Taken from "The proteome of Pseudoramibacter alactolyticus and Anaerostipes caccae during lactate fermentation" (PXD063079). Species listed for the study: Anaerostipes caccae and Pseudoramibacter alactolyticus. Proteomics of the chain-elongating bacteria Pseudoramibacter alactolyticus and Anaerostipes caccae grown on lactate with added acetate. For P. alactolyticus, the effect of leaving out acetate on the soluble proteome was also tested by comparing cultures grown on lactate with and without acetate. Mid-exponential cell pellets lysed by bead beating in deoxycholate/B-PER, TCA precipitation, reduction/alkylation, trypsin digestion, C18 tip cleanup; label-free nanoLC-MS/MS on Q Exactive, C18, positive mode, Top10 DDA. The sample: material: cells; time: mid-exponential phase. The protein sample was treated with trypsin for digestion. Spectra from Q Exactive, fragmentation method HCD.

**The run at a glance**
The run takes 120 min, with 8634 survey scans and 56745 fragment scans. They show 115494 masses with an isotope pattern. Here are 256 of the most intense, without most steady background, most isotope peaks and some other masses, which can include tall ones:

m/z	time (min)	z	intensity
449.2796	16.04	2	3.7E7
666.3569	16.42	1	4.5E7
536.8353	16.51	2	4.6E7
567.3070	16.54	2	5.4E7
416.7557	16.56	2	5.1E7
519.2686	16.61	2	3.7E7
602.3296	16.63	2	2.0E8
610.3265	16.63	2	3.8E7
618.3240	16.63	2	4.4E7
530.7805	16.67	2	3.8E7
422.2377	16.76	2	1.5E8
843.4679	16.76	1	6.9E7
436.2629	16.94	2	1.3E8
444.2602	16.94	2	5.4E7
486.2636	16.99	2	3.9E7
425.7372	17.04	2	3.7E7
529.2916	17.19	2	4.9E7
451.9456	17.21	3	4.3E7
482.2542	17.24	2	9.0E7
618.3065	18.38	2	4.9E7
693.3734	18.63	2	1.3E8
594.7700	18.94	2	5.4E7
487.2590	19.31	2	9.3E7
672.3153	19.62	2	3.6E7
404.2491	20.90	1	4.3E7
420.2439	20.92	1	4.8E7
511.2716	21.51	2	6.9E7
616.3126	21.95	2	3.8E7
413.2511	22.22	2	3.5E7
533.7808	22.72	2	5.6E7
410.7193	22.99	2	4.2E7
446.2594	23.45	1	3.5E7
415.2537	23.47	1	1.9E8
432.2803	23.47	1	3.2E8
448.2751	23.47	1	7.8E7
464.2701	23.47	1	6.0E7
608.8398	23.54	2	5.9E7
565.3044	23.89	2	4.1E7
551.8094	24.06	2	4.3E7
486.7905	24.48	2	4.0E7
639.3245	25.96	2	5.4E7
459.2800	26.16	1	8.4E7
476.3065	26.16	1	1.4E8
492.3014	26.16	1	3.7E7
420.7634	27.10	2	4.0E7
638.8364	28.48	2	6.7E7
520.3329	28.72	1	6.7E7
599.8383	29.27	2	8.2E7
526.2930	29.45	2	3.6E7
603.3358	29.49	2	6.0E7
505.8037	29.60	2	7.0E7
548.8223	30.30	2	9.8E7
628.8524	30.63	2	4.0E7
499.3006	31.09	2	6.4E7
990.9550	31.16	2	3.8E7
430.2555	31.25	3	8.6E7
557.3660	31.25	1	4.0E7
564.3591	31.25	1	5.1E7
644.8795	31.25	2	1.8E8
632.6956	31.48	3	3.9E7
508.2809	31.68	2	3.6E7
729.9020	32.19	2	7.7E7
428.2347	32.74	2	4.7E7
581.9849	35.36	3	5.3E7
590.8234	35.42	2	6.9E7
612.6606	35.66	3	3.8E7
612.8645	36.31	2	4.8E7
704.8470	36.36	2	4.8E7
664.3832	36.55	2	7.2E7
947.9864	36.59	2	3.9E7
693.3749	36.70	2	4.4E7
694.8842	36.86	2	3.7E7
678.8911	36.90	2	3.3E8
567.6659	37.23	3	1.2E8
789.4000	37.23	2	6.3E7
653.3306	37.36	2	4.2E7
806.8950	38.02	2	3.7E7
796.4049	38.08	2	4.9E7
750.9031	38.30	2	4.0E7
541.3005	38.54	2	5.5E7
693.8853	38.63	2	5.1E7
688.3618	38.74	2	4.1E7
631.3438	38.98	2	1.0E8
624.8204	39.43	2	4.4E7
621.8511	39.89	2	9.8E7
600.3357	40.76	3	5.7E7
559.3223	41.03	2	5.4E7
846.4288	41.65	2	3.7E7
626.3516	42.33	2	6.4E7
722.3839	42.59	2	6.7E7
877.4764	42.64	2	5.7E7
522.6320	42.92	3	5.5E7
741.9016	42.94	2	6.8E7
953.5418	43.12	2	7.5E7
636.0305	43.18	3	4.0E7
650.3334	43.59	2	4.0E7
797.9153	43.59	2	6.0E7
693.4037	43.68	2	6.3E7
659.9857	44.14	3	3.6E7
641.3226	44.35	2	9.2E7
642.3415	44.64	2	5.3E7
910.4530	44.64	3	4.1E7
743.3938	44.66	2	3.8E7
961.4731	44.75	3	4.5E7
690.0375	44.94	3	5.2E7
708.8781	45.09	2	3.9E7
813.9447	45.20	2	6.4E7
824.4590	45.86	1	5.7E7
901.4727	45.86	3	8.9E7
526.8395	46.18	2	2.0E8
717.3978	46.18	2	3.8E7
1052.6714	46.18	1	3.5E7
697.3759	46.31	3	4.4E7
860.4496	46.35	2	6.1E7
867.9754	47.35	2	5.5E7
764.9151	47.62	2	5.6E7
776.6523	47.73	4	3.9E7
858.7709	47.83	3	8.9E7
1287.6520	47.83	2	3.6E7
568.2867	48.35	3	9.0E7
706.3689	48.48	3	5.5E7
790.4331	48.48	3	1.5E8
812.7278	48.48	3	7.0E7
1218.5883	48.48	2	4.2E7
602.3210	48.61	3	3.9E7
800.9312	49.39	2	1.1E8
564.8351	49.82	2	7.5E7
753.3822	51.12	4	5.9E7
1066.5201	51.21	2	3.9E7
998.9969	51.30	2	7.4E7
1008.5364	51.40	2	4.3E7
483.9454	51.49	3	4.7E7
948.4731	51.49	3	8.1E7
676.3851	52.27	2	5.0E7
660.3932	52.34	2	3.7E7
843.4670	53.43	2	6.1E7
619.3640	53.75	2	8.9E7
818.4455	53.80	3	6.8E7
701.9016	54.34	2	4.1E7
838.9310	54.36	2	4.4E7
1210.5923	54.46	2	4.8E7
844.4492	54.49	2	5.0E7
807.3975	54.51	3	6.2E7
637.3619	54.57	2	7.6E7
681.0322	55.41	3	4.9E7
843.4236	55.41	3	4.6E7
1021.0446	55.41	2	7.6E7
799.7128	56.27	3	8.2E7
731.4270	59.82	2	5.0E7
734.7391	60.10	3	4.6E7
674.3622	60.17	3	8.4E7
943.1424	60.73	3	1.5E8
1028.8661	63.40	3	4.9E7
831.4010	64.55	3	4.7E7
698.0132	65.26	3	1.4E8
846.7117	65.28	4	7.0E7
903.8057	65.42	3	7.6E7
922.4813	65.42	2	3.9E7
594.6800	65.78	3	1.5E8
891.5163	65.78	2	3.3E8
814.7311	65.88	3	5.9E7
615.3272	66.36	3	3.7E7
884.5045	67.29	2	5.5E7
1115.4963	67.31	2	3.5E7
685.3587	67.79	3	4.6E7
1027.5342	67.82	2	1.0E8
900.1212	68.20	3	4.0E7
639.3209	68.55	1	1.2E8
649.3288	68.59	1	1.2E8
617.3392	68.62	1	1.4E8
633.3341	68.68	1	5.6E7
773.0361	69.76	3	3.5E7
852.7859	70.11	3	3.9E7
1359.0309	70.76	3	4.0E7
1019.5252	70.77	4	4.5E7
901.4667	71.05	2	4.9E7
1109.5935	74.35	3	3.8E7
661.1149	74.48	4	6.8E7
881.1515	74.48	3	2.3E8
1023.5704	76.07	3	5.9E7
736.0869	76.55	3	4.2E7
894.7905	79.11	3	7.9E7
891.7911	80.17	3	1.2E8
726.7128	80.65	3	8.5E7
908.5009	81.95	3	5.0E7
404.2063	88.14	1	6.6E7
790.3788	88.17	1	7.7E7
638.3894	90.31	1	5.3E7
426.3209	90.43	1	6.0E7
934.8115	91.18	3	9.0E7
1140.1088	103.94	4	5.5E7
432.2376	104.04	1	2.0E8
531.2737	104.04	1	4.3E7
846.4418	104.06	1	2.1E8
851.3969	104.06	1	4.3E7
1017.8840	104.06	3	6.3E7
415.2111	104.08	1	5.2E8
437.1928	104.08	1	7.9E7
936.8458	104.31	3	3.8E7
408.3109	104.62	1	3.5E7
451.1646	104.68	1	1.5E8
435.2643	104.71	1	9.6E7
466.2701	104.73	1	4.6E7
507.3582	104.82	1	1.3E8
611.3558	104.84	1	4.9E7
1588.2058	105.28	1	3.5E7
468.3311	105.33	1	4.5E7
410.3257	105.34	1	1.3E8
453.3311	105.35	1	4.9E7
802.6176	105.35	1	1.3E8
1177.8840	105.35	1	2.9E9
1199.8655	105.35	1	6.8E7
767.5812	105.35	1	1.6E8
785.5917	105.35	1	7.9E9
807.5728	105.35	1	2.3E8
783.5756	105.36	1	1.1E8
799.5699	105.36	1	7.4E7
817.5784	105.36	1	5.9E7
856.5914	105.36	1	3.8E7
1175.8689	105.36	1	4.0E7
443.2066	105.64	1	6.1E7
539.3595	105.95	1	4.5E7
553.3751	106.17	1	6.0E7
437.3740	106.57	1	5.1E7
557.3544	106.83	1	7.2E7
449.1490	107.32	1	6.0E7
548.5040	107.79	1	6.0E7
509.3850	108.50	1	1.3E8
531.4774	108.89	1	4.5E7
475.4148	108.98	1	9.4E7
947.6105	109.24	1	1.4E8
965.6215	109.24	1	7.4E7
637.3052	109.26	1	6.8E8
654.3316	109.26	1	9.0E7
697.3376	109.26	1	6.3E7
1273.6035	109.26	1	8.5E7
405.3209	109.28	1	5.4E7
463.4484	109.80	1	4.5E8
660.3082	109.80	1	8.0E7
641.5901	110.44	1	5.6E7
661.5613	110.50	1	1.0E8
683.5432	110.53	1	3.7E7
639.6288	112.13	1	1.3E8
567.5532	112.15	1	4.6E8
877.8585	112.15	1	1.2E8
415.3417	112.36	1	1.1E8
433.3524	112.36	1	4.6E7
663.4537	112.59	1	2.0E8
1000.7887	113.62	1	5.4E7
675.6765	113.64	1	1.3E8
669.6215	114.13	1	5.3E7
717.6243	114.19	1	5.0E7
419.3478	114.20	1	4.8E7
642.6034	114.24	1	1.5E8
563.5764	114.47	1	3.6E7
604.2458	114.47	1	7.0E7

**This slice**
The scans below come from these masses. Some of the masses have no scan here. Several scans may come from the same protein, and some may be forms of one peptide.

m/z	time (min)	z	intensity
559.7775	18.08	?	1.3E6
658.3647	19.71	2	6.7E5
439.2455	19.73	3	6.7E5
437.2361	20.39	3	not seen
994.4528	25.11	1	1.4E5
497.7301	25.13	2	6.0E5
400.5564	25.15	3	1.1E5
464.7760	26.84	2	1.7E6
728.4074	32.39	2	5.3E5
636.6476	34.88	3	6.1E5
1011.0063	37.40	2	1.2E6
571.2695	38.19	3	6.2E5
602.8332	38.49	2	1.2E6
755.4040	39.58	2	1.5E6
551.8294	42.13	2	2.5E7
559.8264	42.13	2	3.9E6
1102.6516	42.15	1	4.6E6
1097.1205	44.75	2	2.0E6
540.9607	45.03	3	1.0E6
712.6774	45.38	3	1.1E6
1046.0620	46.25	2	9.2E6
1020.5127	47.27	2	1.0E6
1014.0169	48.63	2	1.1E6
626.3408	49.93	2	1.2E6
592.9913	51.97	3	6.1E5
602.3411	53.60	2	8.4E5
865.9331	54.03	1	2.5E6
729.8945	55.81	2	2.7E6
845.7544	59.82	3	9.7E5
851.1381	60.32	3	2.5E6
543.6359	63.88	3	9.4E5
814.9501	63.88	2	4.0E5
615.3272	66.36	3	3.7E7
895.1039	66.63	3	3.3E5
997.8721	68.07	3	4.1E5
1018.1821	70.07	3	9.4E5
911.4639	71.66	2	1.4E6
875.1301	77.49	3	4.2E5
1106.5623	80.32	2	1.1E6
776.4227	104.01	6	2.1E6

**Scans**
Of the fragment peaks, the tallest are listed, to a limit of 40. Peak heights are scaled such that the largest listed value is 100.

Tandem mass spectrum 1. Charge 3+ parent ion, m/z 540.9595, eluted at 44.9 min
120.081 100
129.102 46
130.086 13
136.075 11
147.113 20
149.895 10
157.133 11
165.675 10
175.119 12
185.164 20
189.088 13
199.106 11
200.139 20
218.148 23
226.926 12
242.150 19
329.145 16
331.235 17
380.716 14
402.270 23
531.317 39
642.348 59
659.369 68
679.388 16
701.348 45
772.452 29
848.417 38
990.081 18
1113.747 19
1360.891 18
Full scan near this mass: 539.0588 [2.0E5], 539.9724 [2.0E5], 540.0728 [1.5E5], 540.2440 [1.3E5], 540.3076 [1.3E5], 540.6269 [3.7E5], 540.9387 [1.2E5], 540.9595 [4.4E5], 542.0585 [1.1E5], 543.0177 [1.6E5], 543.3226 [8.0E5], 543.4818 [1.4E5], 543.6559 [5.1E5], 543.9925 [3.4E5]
Peak identities:
- y1 +K, 147.113
- y2 +A, 218.148
- y3 +L, 331.235
- y4 +A, 402.270
- y5 +E, 531.317
- y6 +Q, 659.369
- y7 +I, 772.452
- b7, 701.348
- b8 +F, 848.417
- y1-H2O, 129.102
- y1-NH3, 130.086
- y2-H2O, 200.139
- y6-NH3, 642.348
- a2, 189.088
- int IQ, 242.150
- int QEA, 329.145
- immonium F, 120.081
Rank 1: TDAKVDAFIQEALAK at M+1 (prob. 0.99)
From: Hydroxylamine reductase (hcp, E6MEI8)

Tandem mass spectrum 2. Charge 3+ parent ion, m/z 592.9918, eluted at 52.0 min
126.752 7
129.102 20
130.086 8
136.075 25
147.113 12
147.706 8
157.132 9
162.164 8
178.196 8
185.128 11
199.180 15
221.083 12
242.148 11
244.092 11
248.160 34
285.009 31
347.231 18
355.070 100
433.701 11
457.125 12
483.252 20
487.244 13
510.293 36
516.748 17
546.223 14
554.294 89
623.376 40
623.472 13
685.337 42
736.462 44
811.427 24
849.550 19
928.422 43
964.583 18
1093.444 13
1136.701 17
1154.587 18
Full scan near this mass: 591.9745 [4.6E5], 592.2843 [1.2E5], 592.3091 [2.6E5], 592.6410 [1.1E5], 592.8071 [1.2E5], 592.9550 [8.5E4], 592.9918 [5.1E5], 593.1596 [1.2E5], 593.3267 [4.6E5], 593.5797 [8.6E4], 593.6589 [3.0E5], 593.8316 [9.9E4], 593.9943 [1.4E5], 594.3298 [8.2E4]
Peak identities:
- y1 +K, 147.113
- y2 +T, 248.160
- y3 +V, 347.231
- y4 +Y, 510.293
- y5 +I, 623.376
- y6 +L, 736.462
- y7 +L, 849.550
- y8 +D, 964.583
- b5, 483.252
- b6 +A, 554.294
- b7 +M, 685.337
- b9 +QD, 928.422
- b11 +LL, 1154.587
- y1-H2O, 129.102
- y1-NH3, 130.086
- int QD, 244.092
- immonium Y, 136.075
Rank 1: KPDAAAMQDLLIYVTK (prob. 0.99)
From: Hydroxylamine reductase (hcp, E6MEI8)

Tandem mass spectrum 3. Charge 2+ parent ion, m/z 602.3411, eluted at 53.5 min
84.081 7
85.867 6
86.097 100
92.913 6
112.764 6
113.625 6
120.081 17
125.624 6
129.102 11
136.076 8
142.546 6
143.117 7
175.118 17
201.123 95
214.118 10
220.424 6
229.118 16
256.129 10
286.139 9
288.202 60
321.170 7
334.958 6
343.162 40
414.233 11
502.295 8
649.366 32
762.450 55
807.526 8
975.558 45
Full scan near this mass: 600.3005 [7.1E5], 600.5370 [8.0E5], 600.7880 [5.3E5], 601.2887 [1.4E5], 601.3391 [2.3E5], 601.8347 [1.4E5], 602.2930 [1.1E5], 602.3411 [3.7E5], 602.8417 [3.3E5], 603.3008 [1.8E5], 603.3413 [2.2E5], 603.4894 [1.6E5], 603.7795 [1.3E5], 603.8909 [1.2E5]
Peak identities:
- y1 +R, 175.118
- y2 +L, 288.202
- y4 +VD, 502.295
- y5 +F, 649.366
- y6 +I, 762.450
- y9 +GGV, 975.558
- b2 +DL, 229.118
- b3 +G, 286.139
- b4 +G, 343.162
- a2, 201.123
- int GGV, 214.118
- immonium L/I, 86.097
- immonium F, 120.081
Rank 1: DLGGVIFVDLR (prob. 0.99)
From: Aspartate--tRNA ligase (aspS, E6MEI5)

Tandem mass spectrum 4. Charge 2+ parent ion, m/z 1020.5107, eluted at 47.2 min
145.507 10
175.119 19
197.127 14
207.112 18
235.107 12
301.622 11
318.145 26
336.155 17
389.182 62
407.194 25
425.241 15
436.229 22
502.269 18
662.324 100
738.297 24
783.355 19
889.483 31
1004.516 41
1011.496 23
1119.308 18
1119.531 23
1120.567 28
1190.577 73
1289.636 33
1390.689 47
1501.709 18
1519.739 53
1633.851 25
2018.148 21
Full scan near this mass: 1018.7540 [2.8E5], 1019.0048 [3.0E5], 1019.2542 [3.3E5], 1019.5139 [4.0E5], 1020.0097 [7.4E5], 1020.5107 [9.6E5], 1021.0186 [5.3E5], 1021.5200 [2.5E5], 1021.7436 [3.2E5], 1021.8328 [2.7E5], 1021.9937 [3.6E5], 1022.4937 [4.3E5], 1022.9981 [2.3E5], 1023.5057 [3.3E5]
Peak identities:
- y1 +R, 175.119
- y3 +NF, 436.229
- y5 +PE, 662.324
- y7 +VK, 889.483
- y8 +D, 1004.516
- y9 +D, 1119.531
- y10 +A, 1190.577
- y11 +V, 1289.636
- y12 +T, 1390.689
- y13 +E, 1519.739
- b2 +SF, 235.107
- b3 +T, 336.155
- b4 +A, 407.194
- y13-H2O, 1501.709
- b3-H2O, 318.145
- b4-H2O, 389.182
- b5-H2O, 502.269
- a2, 207.112
- p-NH3 2+, 1011.496
Rank 1: SFTALETVADDVKPENFR at M+1 (prob. 0.99)
From: Riboflavin biosynthesis protein RibBA (ribB, E6MEE4)

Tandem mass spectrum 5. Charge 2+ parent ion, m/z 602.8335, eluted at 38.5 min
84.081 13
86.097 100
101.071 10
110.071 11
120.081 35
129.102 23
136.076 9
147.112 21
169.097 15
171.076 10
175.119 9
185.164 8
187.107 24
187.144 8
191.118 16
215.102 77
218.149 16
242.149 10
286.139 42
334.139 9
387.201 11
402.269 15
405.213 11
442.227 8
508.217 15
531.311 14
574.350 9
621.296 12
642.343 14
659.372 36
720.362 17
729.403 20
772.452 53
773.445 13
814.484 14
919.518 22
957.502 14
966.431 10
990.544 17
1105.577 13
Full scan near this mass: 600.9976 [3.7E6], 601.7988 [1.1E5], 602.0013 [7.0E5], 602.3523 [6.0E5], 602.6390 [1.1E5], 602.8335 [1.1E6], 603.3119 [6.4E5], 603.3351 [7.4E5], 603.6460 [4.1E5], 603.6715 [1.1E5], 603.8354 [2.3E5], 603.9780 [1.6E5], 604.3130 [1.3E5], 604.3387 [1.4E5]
Peak identities:
- y1 +K, 147.112
- y2 +A, 218.149
- y4 +AL, 402.269
- y5 +E, 531.311
- y6 +Q, 659.372
- y7 +I, 772.452
- y8 +F, 919.518
- y9 +A, 990.544
- y10 +D, 1105.577
- b2 +VD, 215.102
- b3 +A, 286.139
- y1-H2O, 129.102
- y6-NH3, 642.343
- a2, 187.107
- int IQ, 242.149
- int DAF, 334.139
- int IQEA, 442.227
- immonium K-NH3, 84.081
- immonium L/I, 86.097
- immonium Q, 101.071
- immonium F, 120.081
Rank 1: VDAFIQEALAK (prob. 0.99)
From: Hydroxylamine reductase (hcp, E6MEI8)

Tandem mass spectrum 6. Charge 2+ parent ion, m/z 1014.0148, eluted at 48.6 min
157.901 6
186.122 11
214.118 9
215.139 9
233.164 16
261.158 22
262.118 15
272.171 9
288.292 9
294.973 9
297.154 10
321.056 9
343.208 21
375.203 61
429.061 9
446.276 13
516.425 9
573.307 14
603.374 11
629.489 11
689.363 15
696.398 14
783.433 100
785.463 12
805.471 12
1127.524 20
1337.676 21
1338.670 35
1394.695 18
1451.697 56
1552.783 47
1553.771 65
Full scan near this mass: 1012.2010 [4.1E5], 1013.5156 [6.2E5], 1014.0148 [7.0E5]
Peak identities:
- y2 +PR, 272.171
- y3 +A, 343.208
- y5 +TE, 573.307
- y7 +PL, 783.433
- y11, 1127.524
- y13 +PL, 1337.676
- y14 +G, 1394.695
- y15 +G, 1451.697
- y16 +T, 1552.783
- b2 +LF, 261.158
- b3 +N, 375.203
- b7, 689.363
- a2, 233.164
- int NV-CO, 186.122
- int NV, 214.118
- int LT, 215.139
- int FN, 262.118
- y13 13C, 1338.670
Rank 1: LFNVTGGPLDGGDPLTEAPR at M+1 (prob. 0.99)
From: ATP synthase subunit beta (atpD, E6MDW3)

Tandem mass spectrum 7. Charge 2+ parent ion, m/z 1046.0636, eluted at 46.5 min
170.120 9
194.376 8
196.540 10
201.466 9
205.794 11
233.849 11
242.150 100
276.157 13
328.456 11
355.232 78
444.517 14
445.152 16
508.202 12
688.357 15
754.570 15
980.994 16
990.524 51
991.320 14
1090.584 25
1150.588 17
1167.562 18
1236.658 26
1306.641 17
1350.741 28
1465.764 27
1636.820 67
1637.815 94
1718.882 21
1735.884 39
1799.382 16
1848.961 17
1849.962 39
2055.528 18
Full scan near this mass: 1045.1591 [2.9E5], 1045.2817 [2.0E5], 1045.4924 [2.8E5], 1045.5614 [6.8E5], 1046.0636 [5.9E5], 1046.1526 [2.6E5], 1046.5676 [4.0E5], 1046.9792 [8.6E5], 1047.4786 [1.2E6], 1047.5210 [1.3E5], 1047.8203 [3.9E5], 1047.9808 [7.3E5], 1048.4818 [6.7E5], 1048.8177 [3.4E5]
Peak identities: none
Rank 1: unknown

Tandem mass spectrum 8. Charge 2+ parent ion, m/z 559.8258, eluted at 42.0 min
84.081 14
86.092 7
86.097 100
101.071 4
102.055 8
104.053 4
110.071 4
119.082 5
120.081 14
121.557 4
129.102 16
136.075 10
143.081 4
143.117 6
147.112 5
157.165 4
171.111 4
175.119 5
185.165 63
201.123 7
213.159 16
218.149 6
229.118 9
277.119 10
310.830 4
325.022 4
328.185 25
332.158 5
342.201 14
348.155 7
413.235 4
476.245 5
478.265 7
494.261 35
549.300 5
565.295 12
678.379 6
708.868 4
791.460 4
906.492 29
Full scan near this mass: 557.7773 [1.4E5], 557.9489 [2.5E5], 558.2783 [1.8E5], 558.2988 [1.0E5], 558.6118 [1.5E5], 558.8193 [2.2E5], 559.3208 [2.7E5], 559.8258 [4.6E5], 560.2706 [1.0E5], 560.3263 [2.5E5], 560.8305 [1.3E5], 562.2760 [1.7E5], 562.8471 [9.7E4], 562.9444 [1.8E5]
Peak identities:
- y1 +K, 147.112
- y2 +A, 218.149
- y4 +P[Oxidation]Y, 494.261
- y5 +A, 565.295
- y6 +L, 678.379
- y7 +L, 791.460
- y8 +D, 906.492
- b2 +VI, 213.159
- b3 +D, 328.185
- y1-H2O, 129.102
- y2-NH3, 201.123
- y4-H2O, 476.245
- a2, 185.165
- int ID, 229.118
- int P[Oxidation]Y, 277.119
- int IDL, 342.201
- int AP[Oxidation]Y, 348.155
- int DLLA, 413.235
- immonium K-NH3, 84.081
- immonium L/I, 86.097
- immonium Y, 136.075
Rank 1: VIDLLAP[Oxidation]YAK (prob. 0.75)
From: ATP synthase subunit beta (atpD, E6MDW3), if the peptide is right

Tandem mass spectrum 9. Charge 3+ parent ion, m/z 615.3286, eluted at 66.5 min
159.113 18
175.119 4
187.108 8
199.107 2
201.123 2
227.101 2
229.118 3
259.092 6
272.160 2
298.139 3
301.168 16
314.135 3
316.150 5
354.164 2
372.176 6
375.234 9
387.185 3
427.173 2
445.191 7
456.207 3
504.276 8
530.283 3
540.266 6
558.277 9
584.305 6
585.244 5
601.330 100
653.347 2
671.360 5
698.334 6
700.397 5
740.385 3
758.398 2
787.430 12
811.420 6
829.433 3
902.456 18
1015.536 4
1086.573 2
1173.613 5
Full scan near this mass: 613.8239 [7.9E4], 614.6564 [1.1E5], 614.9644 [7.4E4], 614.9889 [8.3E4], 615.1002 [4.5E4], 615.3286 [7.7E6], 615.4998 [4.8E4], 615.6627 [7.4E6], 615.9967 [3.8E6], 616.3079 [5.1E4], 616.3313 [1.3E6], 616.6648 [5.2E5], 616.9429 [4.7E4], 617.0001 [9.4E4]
Peak identities:
- y2 2+ +KK[Acetyl], 159.113
- b2 +EV, 229.118
- b5 +EVT, 558.277
- b8 +SAL, 829.433
- b5-H2O, 540.266
- b7-H2O, 698.334
- b8-H2O, 811.420
- a2, 201.123
- a5, 530.283
Rank 1: EVEVTSALTNLQNQKK[Acetyl] (prob. 0.35); else EVEVTSALTNLQNQK[Acetyl]K (prob. 0.35)
Positional isomers that this scan does not fully resolve.
From: RND transporter, HAE1/HME family, permease protein (ANACAC_02621, B0MGB1, Anaerostipes caccae), if the peptide is right

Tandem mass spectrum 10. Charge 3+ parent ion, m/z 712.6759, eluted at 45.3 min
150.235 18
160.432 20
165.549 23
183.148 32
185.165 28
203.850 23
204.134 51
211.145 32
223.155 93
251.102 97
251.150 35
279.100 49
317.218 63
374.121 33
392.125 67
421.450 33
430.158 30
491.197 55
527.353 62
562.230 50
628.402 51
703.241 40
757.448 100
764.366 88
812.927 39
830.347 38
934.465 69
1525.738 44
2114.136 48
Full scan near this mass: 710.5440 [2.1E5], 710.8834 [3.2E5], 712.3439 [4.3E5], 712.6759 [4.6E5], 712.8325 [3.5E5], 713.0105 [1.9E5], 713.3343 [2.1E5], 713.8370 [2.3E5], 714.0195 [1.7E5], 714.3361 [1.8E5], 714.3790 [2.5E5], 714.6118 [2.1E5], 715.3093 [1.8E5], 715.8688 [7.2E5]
Peak identities:
- y2 +GK, 204.134
- y3 +L, 317.218
- y5 +PI, 527.353
- y6 +T, 628.402
- y7 +E, 757.448
- b2 +DY, 279.100
- a2, 251.102
Rank 1: DYLNHEGFC[Carbamidomethyl]EIETPILGK at M+1 (prob. 0.90)
From: Aspartate--tRNA ligase (aspS, E6MEI5)

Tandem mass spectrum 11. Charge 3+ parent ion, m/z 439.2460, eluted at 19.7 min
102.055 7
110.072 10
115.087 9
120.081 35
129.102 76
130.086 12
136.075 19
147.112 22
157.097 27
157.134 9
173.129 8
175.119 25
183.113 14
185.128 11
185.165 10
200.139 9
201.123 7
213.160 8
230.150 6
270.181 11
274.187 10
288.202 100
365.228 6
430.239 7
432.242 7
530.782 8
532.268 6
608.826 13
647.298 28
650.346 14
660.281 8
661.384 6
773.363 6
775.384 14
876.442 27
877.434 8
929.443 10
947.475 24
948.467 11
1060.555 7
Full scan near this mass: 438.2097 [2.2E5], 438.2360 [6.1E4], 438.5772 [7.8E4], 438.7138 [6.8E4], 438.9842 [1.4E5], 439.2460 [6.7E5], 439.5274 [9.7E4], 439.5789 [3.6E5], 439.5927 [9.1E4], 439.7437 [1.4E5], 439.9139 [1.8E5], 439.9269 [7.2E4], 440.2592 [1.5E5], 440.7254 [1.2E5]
Peak identities:
- y1 +R, 175.119
- y2 +I, 288.202
- y4 +ED, 532.268
- y5 +D, 647.298
- y6 +K, 775.384
- y7 +T, 876.442
- y8 +A, 947.475
- y9 +L, 1060.555
- y9 2+, 530.782
- y11 2+ +GV, 608.826
- b2 +VG, 157.097
- a2, 129.102
- int LA-CO, 157.134
- int LA, 185.128
- int VL-CO, 185.165
- int VL, 213.160
- int TK, 230.150
- int GVL, 270.181
- immonium E, 102.055
Rank 1: VGVLATKDEDIR (prob. 0.99)
From: Hydroxylamine reductase (hcp, E6MEI8)

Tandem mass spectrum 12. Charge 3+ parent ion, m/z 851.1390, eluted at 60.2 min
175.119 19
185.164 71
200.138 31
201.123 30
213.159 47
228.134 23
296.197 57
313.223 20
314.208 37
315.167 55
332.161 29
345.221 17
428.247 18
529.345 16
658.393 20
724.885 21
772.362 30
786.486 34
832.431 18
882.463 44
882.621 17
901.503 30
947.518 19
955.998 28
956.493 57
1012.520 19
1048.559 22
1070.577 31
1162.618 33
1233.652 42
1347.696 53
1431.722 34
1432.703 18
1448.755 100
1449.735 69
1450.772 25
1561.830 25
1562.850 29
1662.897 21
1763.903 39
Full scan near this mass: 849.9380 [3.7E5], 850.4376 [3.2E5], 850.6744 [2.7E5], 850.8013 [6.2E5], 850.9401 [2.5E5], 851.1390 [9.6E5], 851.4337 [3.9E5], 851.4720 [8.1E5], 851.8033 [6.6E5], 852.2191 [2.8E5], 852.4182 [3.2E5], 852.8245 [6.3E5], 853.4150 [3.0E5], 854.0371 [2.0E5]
Peak identities:
- y1 +R, 175.119
- y3 +VA, 345.221
- y5 +AI, 529.345
- y6 +E, 658.393
- y7 +K, 786.486
- y8 +D, 901.503
- y9 +F, 1048.559
- y10 +N, 1162.618
- y11 +A, 1233.652
- y12 +N, 1347.696
- y13 +T, 1448.755
- y13 2+, 724.885
- y14 +I, 1561.830
- y15 +T, 1662.897
- y16 +T, 1763.903
- y16 2+, 882.463
- y17 2+ +F, 955.998
- b2 +LV, 213.159
- b3 +T, 314.208
- y13-NH3, 1431.722
- b3-H2O, 296.197
- a2, 185.164
- int NL-CO, 200.138
- int VT, 201.123
- int NL, 228.134
- int TVN, 315.167
- int TVNL, 428.247
- y17 2+ 13C, 956.493
Rank 1: LVTVNLFTTITNANFDKEAIVAR at M+1 (prob. 0.98)
From: Hydroxylamine reductase (hcp, E6MEI8)

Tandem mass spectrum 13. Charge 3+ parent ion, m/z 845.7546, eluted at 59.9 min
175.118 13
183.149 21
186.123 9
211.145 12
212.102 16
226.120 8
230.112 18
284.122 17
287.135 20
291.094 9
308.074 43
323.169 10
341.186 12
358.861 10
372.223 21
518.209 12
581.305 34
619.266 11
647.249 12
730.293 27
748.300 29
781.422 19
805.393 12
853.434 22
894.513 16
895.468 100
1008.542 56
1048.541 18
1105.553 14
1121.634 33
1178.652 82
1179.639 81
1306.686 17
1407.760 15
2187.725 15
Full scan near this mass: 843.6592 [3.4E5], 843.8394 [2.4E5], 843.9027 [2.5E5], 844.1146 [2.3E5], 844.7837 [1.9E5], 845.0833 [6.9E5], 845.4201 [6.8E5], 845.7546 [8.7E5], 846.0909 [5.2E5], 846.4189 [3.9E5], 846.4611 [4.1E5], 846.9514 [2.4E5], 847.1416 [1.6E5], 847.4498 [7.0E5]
Peak identities:
- y1 +R, 175.118
- y5, 581.305
- y7 +SL, 781.422
- y8 +N, 895.468
- y9 +I, 1008.542
- y10 +L, 1121.634
- y11 +G, 1178.652
- b2 +M[Oxidation]C[Carbamidomethyl], 308.074
- b4 +PI, 518.209
- b5 +E, 647.249
- b6 +T, 748.300
- b6-H2O, 730.293
- int PI-CO, 183.149
- int PI, 211.145
- int PN, 212.102
- int PEG, 284.122
Rank 1: M[Oxidation]C[Carbamidomethyl]PIETPEGPNIGLINSLATYAR at M+2 (prob. 0.98)
From: DNA-directed RNA polymerase subunit beta (rpoB, B0MHE5, Anaerostipes caccae)

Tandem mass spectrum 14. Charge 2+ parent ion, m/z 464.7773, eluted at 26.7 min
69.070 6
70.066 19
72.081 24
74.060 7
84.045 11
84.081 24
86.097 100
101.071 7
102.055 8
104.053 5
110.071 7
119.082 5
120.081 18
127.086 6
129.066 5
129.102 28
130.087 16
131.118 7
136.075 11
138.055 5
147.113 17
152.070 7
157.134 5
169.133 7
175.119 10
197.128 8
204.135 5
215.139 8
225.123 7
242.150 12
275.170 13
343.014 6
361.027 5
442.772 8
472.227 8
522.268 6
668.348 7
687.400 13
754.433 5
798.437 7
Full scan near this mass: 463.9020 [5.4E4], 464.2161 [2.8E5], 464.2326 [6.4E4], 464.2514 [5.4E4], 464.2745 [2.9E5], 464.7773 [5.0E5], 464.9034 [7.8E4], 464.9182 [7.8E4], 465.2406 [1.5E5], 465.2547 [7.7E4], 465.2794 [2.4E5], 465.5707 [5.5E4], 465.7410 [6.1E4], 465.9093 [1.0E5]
Peak identities:
- y1 +K, 147.113
- y2 +G, 204.135
- y3 +A, 275.170
- y7, 687.400
- b2 +IQ, 242.150
- y1-H2O, 129.102
- y1-NH3, 130.087
- y8-NH3, 798.437
- b2-NH3, 225.123
- immonium Q-NH3, 84.045
- immonium K-NH3, 84.081
- immonium L/I, 86.097
- immonium Q, 101.071
Rank 1: IQLDAIAGK (prob. 0.80)
From: Ribulokinase (araB, E6MHY2), if the peptide is right

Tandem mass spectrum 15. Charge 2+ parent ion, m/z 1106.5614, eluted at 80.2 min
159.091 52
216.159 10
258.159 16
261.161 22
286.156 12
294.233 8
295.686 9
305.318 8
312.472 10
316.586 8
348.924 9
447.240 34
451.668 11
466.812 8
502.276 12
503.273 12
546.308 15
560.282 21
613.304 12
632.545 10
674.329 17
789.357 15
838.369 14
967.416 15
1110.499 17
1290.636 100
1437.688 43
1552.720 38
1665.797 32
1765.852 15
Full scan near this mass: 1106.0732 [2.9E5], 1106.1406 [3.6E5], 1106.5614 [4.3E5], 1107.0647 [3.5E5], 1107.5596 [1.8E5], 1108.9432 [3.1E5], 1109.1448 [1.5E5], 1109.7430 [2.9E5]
Peak identities:
- y5, 560.282
- y7 +YD, 838.369
- y8 +E, 967.416
- y11 +PLL, 1290.636
- y12 +F, 1437.688
- y13 +D, 1552.720
- y14 +I, 1665.797
- b2 +FL, 261.161
- b3 +W, 447.240
- b4 +V, 546.308
- int WV-CO, 258.159
- int WV, 286.156
- immonium W, 159.091
Rank 1: FLWVIDFPLLEYDAEQGR at M+1 (prob. 0.99)
From: Aspartate--tRNA ligase (aspS, E6MEI5)

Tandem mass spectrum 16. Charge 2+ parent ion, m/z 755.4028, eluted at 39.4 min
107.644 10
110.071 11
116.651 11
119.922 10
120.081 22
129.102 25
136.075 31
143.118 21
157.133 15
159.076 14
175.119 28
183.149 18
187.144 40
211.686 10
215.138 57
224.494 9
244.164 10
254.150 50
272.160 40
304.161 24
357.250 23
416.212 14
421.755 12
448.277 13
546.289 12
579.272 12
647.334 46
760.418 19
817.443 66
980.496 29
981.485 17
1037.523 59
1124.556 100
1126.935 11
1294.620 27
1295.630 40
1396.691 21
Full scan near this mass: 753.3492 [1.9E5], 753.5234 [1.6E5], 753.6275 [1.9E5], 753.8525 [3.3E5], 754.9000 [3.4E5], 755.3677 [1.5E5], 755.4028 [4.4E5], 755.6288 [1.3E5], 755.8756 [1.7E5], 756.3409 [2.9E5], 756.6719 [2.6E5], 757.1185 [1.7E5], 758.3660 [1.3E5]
Peak identities:
- y1 +R, 175.119
- y2 +E, 304.161
- y4 +IE, 546.289
- y5 +T, 647.334
- y6 +I, 760.418
- y7 +G, 817.443
- y8 +Y, 980.496
- y9 +G, 1037.523
- y10 +S, 1124.556
- b2 +IT, 215.138
- b3 +G, 272.160
- b3-H2O, 254.150
- a2, 187.144
- a3, 244.164
- int TG, 159.076
- immonium Y, 136.075
Rank 1: ITGLSGYGITIEER at M+1 (prob. 0.99)
From: Riboflavin biosynthesis protein RibBA (ribB, E6MEE4)

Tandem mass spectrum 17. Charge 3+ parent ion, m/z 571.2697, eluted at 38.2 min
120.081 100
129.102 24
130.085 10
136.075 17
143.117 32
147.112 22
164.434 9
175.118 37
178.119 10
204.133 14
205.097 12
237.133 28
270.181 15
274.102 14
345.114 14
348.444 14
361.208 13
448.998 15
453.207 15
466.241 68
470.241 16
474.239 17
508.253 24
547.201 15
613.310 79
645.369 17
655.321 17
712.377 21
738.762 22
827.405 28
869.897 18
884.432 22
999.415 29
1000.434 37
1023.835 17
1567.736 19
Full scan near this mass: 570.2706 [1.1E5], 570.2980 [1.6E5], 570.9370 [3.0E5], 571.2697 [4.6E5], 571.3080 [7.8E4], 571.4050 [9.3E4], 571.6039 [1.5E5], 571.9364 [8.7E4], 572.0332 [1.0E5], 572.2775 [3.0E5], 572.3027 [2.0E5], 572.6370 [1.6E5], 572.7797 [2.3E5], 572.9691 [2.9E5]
Peak identities:
- y1 +R, 175.118
- y4 +GSF, 466.241
- y5 +F, 613.310
- y6 +V, 712.377
- y7 +D, 827.405
- y8 +G, 884.432
- b2 +VH, 237.133
- b4 +SE, 453.207
- b9, 999.415
- int FG, 205.097
- int TGD, 274.102
- immonium F, 120.081
Rank 1: VHSEC[Carbamidomethyl]LTGDVFGSFR at M+1 (prob. 0.99)
From: Riboflavin biosynthesis protein RibBA (ribB, E6MEE4)

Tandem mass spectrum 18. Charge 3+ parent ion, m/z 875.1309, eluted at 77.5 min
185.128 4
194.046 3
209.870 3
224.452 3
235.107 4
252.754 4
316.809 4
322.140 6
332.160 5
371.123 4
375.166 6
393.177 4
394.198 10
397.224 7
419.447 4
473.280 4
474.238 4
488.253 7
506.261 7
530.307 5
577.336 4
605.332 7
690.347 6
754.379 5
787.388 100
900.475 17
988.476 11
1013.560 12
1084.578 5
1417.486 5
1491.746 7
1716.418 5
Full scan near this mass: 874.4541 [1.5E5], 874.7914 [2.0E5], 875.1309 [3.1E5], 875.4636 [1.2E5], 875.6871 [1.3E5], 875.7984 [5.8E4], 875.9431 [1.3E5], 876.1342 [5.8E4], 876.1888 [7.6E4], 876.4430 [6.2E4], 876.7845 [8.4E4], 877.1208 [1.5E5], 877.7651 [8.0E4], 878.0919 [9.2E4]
Peak identities:
- y4, 530.307
- b6, 690.347
- b7 +P, 787.388
- b7 2+, 394.198
- b8 +I, 900.475
- b9 +L, 1013.560
Rank 1: RSMAMLPILPFTDQ[Deamidated]KLSYNIQR (prob. 0.30); else RSMAMLPILPFTDQKLSYNIQR at M+1 (prob. 0.20); else RSMAMLPILPFTDQKLSYN[Deamidated]IQR (prob. 0.10)
A deamidated peptide is hard to tell from a heavier isotope of the unmodified one.
From: Tapetum specific protein TAP35/TAP44 (ANACAC_00490, B0MAB5, Anaerostipes caccae), if the peptide is right

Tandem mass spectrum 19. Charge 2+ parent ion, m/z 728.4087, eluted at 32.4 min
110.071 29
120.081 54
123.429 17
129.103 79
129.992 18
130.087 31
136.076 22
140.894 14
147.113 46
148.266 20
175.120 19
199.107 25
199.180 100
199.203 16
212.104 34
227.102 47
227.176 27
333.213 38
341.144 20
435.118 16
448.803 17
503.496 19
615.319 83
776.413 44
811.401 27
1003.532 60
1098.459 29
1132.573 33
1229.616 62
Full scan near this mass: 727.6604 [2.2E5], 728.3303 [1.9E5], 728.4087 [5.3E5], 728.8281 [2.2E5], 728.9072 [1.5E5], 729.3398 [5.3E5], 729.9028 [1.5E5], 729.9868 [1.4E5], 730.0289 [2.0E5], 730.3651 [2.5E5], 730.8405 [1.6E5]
Peak identities:
- y1 +K, 147.113
- y3 +SV, 333.213
- y7, 776.413
- y9 +NL, 1003.532
- y10 +E, 1132.573
- y11 +P, 1229.616
- y11 2+, 615.319
- b2 +IL, 227.176
- y1-H2O, 129.103
- y1-NH3, 130.087
- a2, 199.180
- int PE-CO, 199.107
- int PE, 227.102
- int PEN, 341.144
Rank 1: ILPENLNTVESVK (prob. 0.99)
From: Chain length determinant protein (HMP0721_0696, E6MFB3)

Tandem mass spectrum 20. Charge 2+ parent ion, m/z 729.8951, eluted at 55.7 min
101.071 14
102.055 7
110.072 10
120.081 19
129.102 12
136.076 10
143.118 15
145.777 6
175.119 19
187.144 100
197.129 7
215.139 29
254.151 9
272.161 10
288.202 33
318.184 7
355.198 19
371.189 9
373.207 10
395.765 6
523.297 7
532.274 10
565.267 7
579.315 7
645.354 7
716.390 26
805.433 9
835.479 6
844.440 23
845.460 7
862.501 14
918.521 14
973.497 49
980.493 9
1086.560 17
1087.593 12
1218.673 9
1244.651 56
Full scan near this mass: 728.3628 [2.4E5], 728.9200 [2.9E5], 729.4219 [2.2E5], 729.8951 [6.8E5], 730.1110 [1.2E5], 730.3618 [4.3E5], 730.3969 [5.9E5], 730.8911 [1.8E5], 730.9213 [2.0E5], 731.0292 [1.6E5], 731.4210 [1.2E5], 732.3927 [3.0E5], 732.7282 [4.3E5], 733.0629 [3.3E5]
Peak identities:
- y1 +R, 175.119
- y2 +L, 288.202
- y4 +ED, 532.274
- y5 +L, 645.354
- y6 +A, 716.390
- y7 +Q, 844.440
- y8 +E, 973.497
- y9 +I, 1086.560
- y11 +GT, 1244.651
- b2 +TI, 215.139
- b3 +G, 272.161
- b4 +T, 373.207
- b2-H2O, 197.129
- b3-H2O, 254.151
- b4-H2O, 355.198
- a2, 187.144
- int IEQ, 371.189
- immonium Q, 101.071
- immonium E, 102.055
Rank 1: TIGTIEQALEDLR (prob. 0.99)
From: Riboflavin biosynthesis protein RibBA (ribB, E6MEE4)

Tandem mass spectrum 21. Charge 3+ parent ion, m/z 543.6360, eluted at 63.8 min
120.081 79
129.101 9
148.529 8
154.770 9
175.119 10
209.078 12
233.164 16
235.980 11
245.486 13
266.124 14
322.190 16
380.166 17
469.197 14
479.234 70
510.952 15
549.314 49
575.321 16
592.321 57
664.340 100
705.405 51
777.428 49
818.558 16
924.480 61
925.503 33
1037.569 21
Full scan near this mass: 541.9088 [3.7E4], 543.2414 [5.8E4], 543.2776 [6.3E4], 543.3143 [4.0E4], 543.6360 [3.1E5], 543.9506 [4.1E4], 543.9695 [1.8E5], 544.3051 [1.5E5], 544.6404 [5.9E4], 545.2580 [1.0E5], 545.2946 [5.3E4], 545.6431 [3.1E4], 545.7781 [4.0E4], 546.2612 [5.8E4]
Peak identities:
- y1 +R, 175.119
- y2 +F, 322.190
- y4 +NI, 549.314
- y5 +D, 664.340
- y6 +I, 777.428
- y7 +F, 924.480
- y8 +L, 1037.569
- b2 +HQ, 266.124
- b3 +N, 380.166
- b4 +V, 479.234
- b5 +L, 592.321
- b6 +L, 705.405
- immonium F, 120.081
Rank 1: HQNVLLFIDNIFR (prob. 0.99)
From: ATP synthase subunit beta (atpD, E6MDW3)

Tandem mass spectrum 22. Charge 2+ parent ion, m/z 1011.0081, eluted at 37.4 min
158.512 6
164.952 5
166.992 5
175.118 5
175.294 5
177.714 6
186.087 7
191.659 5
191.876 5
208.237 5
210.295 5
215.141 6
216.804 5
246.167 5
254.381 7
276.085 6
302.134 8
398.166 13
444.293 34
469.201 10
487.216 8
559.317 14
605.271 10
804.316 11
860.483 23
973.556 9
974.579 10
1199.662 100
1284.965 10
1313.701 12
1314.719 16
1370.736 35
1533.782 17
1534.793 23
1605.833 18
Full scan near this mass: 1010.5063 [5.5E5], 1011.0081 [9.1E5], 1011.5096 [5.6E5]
Peak identities:
- y1 +R, 175.118
- y4 +IGV, 444.293
- y5 +D, 559.317
- y8 +TTV, 860.483
- y9 +I, 973.556
- y11 +PE, 1199.662
- y12 +N, 1313.701
- y13 +G, 1370.736
- y14 +Y, 1533.782
- b2 +AN, 186.087
- b5 +TEA, 487.216
- b4-H2O, 398.166
- b5-H2O, 469.201
- b8-NH3, 804.316
- int TEA, 302.134
- y14 13C, 1534.793
Rank 1: ANTEAYGNPEITTVDIGVR at M+1 (prob. 0.99)
From: Hydroxylamine reductase (hcp, E6MEI8)

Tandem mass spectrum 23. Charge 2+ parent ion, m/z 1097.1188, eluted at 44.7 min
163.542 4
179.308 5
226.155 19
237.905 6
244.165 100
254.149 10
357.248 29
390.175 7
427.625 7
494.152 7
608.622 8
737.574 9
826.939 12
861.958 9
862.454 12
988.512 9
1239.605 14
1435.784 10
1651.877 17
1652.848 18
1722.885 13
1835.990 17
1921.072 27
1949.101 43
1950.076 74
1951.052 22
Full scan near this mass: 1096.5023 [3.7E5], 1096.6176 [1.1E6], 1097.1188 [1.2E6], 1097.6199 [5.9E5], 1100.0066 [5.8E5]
Peak identities: none
Rank 1: no reliable match

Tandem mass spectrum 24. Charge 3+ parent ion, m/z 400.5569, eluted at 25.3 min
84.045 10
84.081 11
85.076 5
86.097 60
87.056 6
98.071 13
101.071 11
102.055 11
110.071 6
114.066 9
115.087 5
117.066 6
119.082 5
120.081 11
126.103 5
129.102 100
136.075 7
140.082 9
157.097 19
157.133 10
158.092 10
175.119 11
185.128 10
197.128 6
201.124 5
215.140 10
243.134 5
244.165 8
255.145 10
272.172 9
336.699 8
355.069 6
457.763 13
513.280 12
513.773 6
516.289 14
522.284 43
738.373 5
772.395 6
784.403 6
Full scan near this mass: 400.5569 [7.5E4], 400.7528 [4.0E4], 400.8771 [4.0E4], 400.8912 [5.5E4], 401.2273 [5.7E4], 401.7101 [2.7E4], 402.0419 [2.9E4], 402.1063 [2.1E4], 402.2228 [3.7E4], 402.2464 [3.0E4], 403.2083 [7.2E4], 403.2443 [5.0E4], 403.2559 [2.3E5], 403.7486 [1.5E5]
Peak identities:
- y1 +R, 175.119
- y2 +P, 272.172
- y4 +PF, 516.289
- y5 2+ +R, 336.699
- y7 2+ +LE, 457.763
- y8 2+ +E, 522.284
- b2 +GV, 157.097
- b9 2+, 513.280
- y1-NH3, 158.092
- y2-NH3, 255.145
- y6-NH3, 784.403
- y8-NH3 2+, 513.773
- a2, 129.102
- int EL-CO, 215.140
- int EL, 243.134
- immonium E-H2O, 84.045
- immonium L/I, 86.097
- immonium E, 102.055
- immonium F, 120.081
Rank 1: GVELERPFPR (prob. 0.99)
From: Aspartate--tRNA ligase (aspS, E6MEI5)

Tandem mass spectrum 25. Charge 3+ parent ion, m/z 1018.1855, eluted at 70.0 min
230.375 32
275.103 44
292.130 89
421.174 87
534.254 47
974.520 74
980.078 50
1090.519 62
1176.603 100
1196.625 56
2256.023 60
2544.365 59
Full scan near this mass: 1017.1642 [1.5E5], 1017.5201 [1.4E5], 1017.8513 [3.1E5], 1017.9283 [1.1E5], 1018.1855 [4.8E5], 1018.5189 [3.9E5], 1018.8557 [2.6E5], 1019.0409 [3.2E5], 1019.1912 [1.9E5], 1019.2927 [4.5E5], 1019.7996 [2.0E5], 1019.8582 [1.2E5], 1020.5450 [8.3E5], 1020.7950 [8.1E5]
Peak identities:
- y8, 974.520
- y10 +SD, 1176.603
- b2 +YQ, 292.130
- b3 +E, 421.174
- b4 +L, 534.254
- b2-NH3, 275.103
Rank 1: YQELQDIIAILGM[Oxidation]EELSDEDKLTVNR at M+1 (prob. 0.60)
From: ATP synthase subunit beta (atpD, E6MDW3), if the peptide is right

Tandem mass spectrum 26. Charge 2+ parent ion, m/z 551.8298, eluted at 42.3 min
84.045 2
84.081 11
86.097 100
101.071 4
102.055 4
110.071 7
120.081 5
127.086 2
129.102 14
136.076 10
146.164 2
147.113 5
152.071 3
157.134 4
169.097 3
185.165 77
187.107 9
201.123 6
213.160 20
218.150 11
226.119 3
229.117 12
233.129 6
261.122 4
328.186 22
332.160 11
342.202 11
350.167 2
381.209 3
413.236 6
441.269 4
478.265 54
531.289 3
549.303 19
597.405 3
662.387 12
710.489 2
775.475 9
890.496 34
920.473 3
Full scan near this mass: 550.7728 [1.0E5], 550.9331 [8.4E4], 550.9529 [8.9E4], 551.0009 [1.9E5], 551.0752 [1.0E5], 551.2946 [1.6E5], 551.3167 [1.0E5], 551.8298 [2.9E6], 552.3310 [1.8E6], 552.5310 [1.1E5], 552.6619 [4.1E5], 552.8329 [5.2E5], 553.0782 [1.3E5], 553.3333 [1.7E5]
Peak identities:
- y1 +K, 147.113
- y2 +A, 218.150
- y3 +Y, 381.209
- y4 +P, 478.265
- y5 +A, 549.303
- y6 +L, 662.387
- y7 +L, 775.475
- y8 +D, 890.496
- b2 +VI, 213.160
- b3 +D, 328.186
- b4 +L, 441.269
- y1-H2O, 129.102
- y2-NH3, 201.123
- a2, 185.165
- int AP, 169.097
- int ID, 229.117
- int PY-CO, 233.129
- int PY, 261.122
- int APY, 332.160
- int IDL, 342.202
- int DLLA, 413.236
- immonium K-NH3, 84.081
- immonium L/I, 86.097
- immonium Y, 136.076
Rank 1: VIDLLAPYAK (prob. 0.99)
From: ATP synthase subunit beta (atpD, E6MDW3)

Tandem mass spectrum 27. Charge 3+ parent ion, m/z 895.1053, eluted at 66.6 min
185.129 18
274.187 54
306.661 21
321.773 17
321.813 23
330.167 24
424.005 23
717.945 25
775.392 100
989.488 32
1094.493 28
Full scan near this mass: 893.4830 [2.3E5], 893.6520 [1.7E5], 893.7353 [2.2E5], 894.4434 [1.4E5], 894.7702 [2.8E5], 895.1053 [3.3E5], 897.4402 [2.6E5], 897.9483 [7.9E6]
Peak identities:
- y2 +VR, 274.187
- y7, 775.392
- b2 +AI, 185.129
- int TID, 330.167
Rank 1: AILDGELDDVSEAAFFNVGTIDDVR at M+2 (prob. 0.40); else AILDGELDDVSEAAFFN[Deamidated]VGTIDDVR at M+1 (prob. 0.20)
A deamidated peptide is hard to tell from a heavier isotope of the unmodified one.
From: ATP synthase subunit beta (atpD, E6MDW3), if the peptide is right

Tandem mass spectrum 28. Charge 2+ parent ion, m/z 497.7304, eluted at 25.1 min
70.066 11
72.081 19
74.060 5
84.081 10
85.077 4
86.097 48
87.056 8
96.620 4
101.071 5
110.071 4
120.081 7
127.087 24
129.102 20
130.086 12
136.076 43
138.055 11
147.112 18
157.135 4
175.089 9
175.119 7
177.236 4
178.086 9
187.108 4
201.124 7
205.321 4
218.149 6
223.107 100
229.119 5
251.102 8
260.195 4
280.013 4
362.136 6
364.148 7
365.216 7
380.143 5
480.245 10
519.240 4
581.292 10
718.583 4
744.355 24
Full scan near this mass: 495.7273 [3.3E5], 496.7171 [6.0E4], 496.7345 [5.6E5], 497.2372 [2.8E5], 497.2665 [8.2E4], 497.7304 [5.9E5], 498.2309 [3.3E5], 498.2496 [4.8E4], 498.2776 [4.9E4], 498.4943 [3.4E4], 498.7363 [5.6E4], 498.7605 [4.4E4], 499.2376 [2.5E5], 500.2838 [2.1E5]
Peak identities:
- y1 +K, 147.112
- y2 +A, 218.149
- y3 +F, 365.216
- y4 +D, 480.245
- y5 +T, 581.292
- y6 +Y, 744.355
- b2 +SY, 251.102
- y1-H2O, 129.102
- y1-NH3, 130.086
- y2-NH3, 201.124
- a2, 223.107
- int YTD-H2O, 362.136
- int TDF, 364.148
- int YTD, 380.143
- immonium T, 74.060
- immonium K-NH3, 84.081
- immonium F, 120.081
- immonium Y, 136.076
Rank 1: SYYTDFAK (prob. 0.99)
From: Hydroxylamine reductase (hcp, E6MEI8)

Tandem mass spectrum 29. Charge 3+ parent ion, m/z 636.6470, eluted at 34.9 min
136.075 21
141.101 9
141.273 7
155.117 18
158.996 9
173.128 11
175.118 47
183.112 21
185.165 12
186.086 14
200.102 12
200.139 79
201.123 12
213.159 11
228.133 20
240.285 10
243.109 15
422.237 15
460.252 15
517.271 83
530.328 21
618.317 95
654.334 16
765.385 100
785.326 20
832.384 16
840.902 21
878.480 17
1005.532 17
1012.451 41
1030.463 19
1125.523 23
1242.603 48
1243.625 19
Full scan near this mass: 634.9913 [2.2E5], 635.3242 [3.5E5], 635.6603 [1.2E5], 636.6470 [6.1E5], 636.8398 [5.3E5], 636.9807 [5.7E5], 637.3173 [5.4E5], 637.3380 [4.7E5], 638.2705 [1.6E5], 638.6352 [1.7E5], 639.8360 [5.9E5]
Peak identities:
- y1 +R, 175.118
- y4 +VGE, 460.252
- y5 +G, 517.271
- y6 +T, 618.317
- y7 +F, 765.385
- y8 +I, 878.480
- y12, 1242.603
- y16 2+, 840.902
- b2 +NI, 228.133
- b10, 1030.463
- y16-NH3 2+, 832.384
- b10-H2O, 1012.451
- b11-H2O, 1125.523
- a2, 200.139
- int SI-CO, 173.128
- int SI-H2O, 183.112
- int SI, 201.123
- immonium Y, 136.075
Rank 1: NIATEHGGYSIFTGVGER (prob. 0.90)
From: ATP synthase subunit beta (atpD, E6MDW3)

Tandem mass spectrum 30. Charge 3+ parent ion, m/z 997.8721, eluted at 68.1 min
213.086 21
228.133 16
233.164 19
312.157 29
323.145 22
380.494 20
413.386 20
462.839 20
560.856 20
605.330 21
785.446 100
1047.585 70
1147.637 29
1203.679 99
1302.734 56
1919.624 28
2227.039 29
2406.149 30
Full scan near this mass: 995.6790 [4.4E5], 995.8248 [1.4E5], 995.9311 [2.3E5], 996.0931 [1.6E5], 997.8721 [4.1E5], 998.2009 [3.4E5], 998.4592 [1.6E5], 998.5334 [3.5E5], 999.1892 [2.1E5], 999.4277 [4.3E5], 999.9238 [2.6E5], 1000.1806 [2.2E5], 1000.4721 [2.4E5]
Peak identities:
- y7, 785.446
- y9 +YV, 1047.585
- y11 +GV, 1203.679
- y12 +V, 1302.734
- a2, 233.164
Rank 1: FLSQPFHVAEQFTGVVGVYVPVAETIR at M+1 (prob. 0.60)
From: ATP synthase subunit beta (atpD, E6MDW3), if the peptide is right

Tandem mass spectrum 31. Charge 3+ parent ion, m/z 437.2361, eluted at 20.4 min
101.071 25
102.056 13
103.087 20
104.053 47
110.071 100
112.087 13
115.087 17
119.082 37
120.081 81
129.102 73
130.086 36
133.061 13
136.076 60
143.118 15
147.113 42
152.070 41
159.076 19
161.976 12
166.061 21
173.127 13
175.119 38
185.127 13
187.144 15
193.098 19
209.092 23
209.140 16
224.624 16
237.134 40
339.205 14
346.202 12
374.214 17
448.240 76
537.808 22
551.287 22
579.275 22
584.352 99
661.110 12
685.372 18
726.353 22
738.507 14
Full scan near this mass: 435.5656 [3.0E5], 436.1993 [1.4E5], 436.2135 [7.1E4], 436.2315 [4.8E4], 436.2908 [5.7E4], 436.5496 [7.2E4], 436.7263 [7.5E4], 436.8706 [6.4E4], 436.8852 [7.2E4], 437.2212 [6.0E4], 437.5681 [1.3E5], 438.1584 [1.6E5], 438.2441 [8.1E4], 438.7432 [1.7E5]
Peak identities:
- y1 +R, 175.119
- y3 +QA, 374.214
- y5 +PL, 584.352
- b4, 448.240
- b4 2+, 224.624
- b5 +M, 579.275
- b6 +F, 726.353
- b2-NH3, 237.134
- a5, 551.287
- int PLQ, 339.205
- immonium Q, 101.071
- immonium M, 104.053
- immonium H, 110.071
- immonium R-NH3, 112.087
- immonium F, 120.081
Rank 1: RPGHMFPLQAR (prob. 0.95)
From: Riboflavin biosynthesis protein RibBA (ribB, E6MEE4)

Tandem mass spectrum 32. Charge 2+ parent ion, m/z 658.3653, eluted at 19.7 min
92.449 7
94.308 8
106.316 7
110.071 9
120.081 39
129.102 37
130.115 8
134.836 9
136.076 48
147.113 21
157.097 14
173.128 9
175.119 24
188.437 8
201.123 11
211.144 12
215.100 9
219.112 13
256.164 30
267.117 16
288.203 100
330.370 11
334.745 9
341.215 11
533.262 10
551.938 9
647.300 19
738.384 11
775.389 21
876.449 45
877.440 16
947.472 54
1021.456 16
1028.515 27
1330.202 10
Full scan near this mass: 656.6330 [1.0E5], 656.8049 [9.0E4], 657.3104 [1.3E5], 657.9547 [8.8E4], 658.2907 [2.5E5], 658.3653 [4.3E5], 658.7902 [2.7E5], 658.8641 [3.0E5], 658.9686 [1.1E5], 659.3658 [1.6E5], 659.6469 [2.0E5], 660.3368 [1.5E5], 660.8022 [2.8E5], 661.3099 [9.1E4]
The same neutral mass as scan 11, at another charge and at about the same time. The peaks in common include scan 11's b2, y1, y2, y5, y6, y7 and y8.
Peak identities:
- y1 +R, 175.119
- y2 +I, 288.203
- y5 +DED, 647.300
- y6 +K, 775.389
- y7 +T, 876.449
- y8 +A, 947.472
- b2 +VG, 157.097
- b3 +V, 256.164
- b10, 1028.515
- a2, 129.102
- int GVLA, 341.215
Rank 1: VGVLATKDEDIR (prob. 0.99)
From: Hydroxylamine reductase (hcp, E6MEI8)

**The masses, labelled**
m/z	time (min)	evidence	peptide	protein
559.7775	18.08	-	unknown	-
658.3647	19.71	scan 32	VGVLATKDEDIR	hcp
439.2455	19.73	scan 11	VGVLATKDEDIR	hcp
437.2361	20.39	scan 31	RPGHMFPLQAR	ribB
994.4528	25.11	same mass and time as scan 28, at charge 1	SYYTDFAK	hcp
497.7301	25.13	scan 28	SYYTDFAK	hcp
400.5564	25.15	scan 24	GVELERPFPR	aspS
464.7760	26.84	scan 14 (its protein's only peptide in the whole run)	IQLDAIAGK (uncertain)	araB, if the peptide is right (rests on one peptide)
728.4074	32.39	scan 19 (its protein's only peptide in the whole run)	ILPENLNTVESVK	Chain length determinant protein (E6MFB3) (rests on one peptide)
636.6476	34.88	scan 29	NIATEHGGYSIFTGVGER	atpD
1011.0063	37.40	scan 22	ANTEAYGNPEITTVDIGVR at M+1	hcp
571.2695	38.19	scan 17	VHSEC[Carbamidomethyl]LTGDVFGSFR at M+1	ribB
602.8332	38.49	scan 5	VDAFIQEALAK	hcp
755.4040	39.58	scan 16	ITGLSGYGITIEER at M+1	ribB
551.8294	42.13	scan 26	VIDLLAPYAK	atpD
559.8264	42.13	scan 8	VIDLLAP[Oxidation]YAK (uncertain)	atpD, if the peptide is right
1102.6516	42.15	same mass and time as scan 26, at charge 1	VIDLLAPYAK	atpD
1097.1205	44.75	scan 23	unknown	-
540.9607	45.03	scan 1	TDAKVDAFIQEALAK at M+1	hcp
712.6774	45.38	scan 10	DYLNHEGFC[Carbamidomethyl]EIETPILGK at M+1	aspS
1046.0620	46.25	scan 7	unknown	-
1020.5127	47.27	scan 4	SFTALETVADDVKPENFR at M+1	ribB
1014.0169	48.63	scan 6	LFNVTGGPLDGGDPLTEAPR at M+1	atpD
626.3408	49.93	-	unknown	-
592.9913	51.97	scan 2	KPDAAAMQDLLIYVTK	hcp
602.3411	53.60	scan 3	DLGGVIFVDLR	aspS
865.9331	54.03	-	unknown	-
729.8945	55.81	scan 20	TIGTIEQALEDLR	ribB
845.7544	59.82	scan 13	M[Oxidation]C[Carbamidomethyl]PIETPEGPNIGLINSLATYAR at M+2	rpoB
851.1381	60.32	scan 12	LVTVNLFTTITNANFDKEAIVAR at M+1	hcp
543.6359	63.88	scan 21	HQNVLLFIDNIFR	atpD
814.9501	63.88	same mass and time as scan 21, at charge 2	HQNVLLFIDNIFR	atpD
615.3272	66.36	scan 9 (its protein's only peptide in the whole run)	EVEVTSALTNLQNQKK[Acetyl] (only a guess)	RND transporter, HAE1/HME family, permease protein (B0MGB1), if the peptide is right (rests on one peptide)
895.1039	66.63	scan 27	AILDGELDDVSEAAFFNVGTIDDVR at M+2 (only a guess)	atpD, if the peptide is right
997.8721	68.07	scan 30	FLSQPFHVAEQFTGVVGVYVPVAETIR at M+1 (uncertain)	atpD, if the peptide is right
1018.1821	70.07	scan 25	YQELQDIIAILGM[Oxidation]EELSDEDKLTVNR at M+1 (uncertain)	atpD, if the peptide is right
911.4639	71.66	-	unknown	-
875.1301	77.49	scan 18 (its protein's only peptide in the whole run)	RSMAMLPILPFTDQ[Deamidated]KLSYNIQR (only a guess)	Tapetum specific protein TAP35/TAP44 (B0MAB5), if the peptide is right (rests on one peptide)
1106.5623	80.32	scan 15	FLWVIDFPLLEYDAEQGR at M+1	aspS
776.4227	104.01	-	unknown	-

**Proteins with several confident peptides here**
- Scans 1, 2, 5, 11, 12, 22, 28 and 32: 7 peptides of Hydroxylamine reductase (hcp, E6MEI8). These scans cover residues 30-45, 68-90, 133-144, 170-184, 216-234 and 411-418 of its 550 residues.
- Scans 3, 10, 15 and 24: 4 peptides of Aspartate--tRNA ligase (aspS, E6MEI5). These scans cover residues 34-44, 158-175, 269-278 and 431-448 of its 593 residues.
- Scans 4, 16, 17, 20 and 31: 5 peptides of Riboflavin biosynthesis protein RibBA (ribB, E6MEE4). These scans cover residues 4-16, 106-134, 254-268 and 359-372 of its 419 residues.
- Scans 6, 21, 26 and 29: 4 peptides of ATP synthase subunit beta (atpD, E6MDW3). These scans cover residues 88-107, 133-142, 166-183 and 236-248 of its 469 residues. Scans 8, 25, 27 and 30 may belong here too.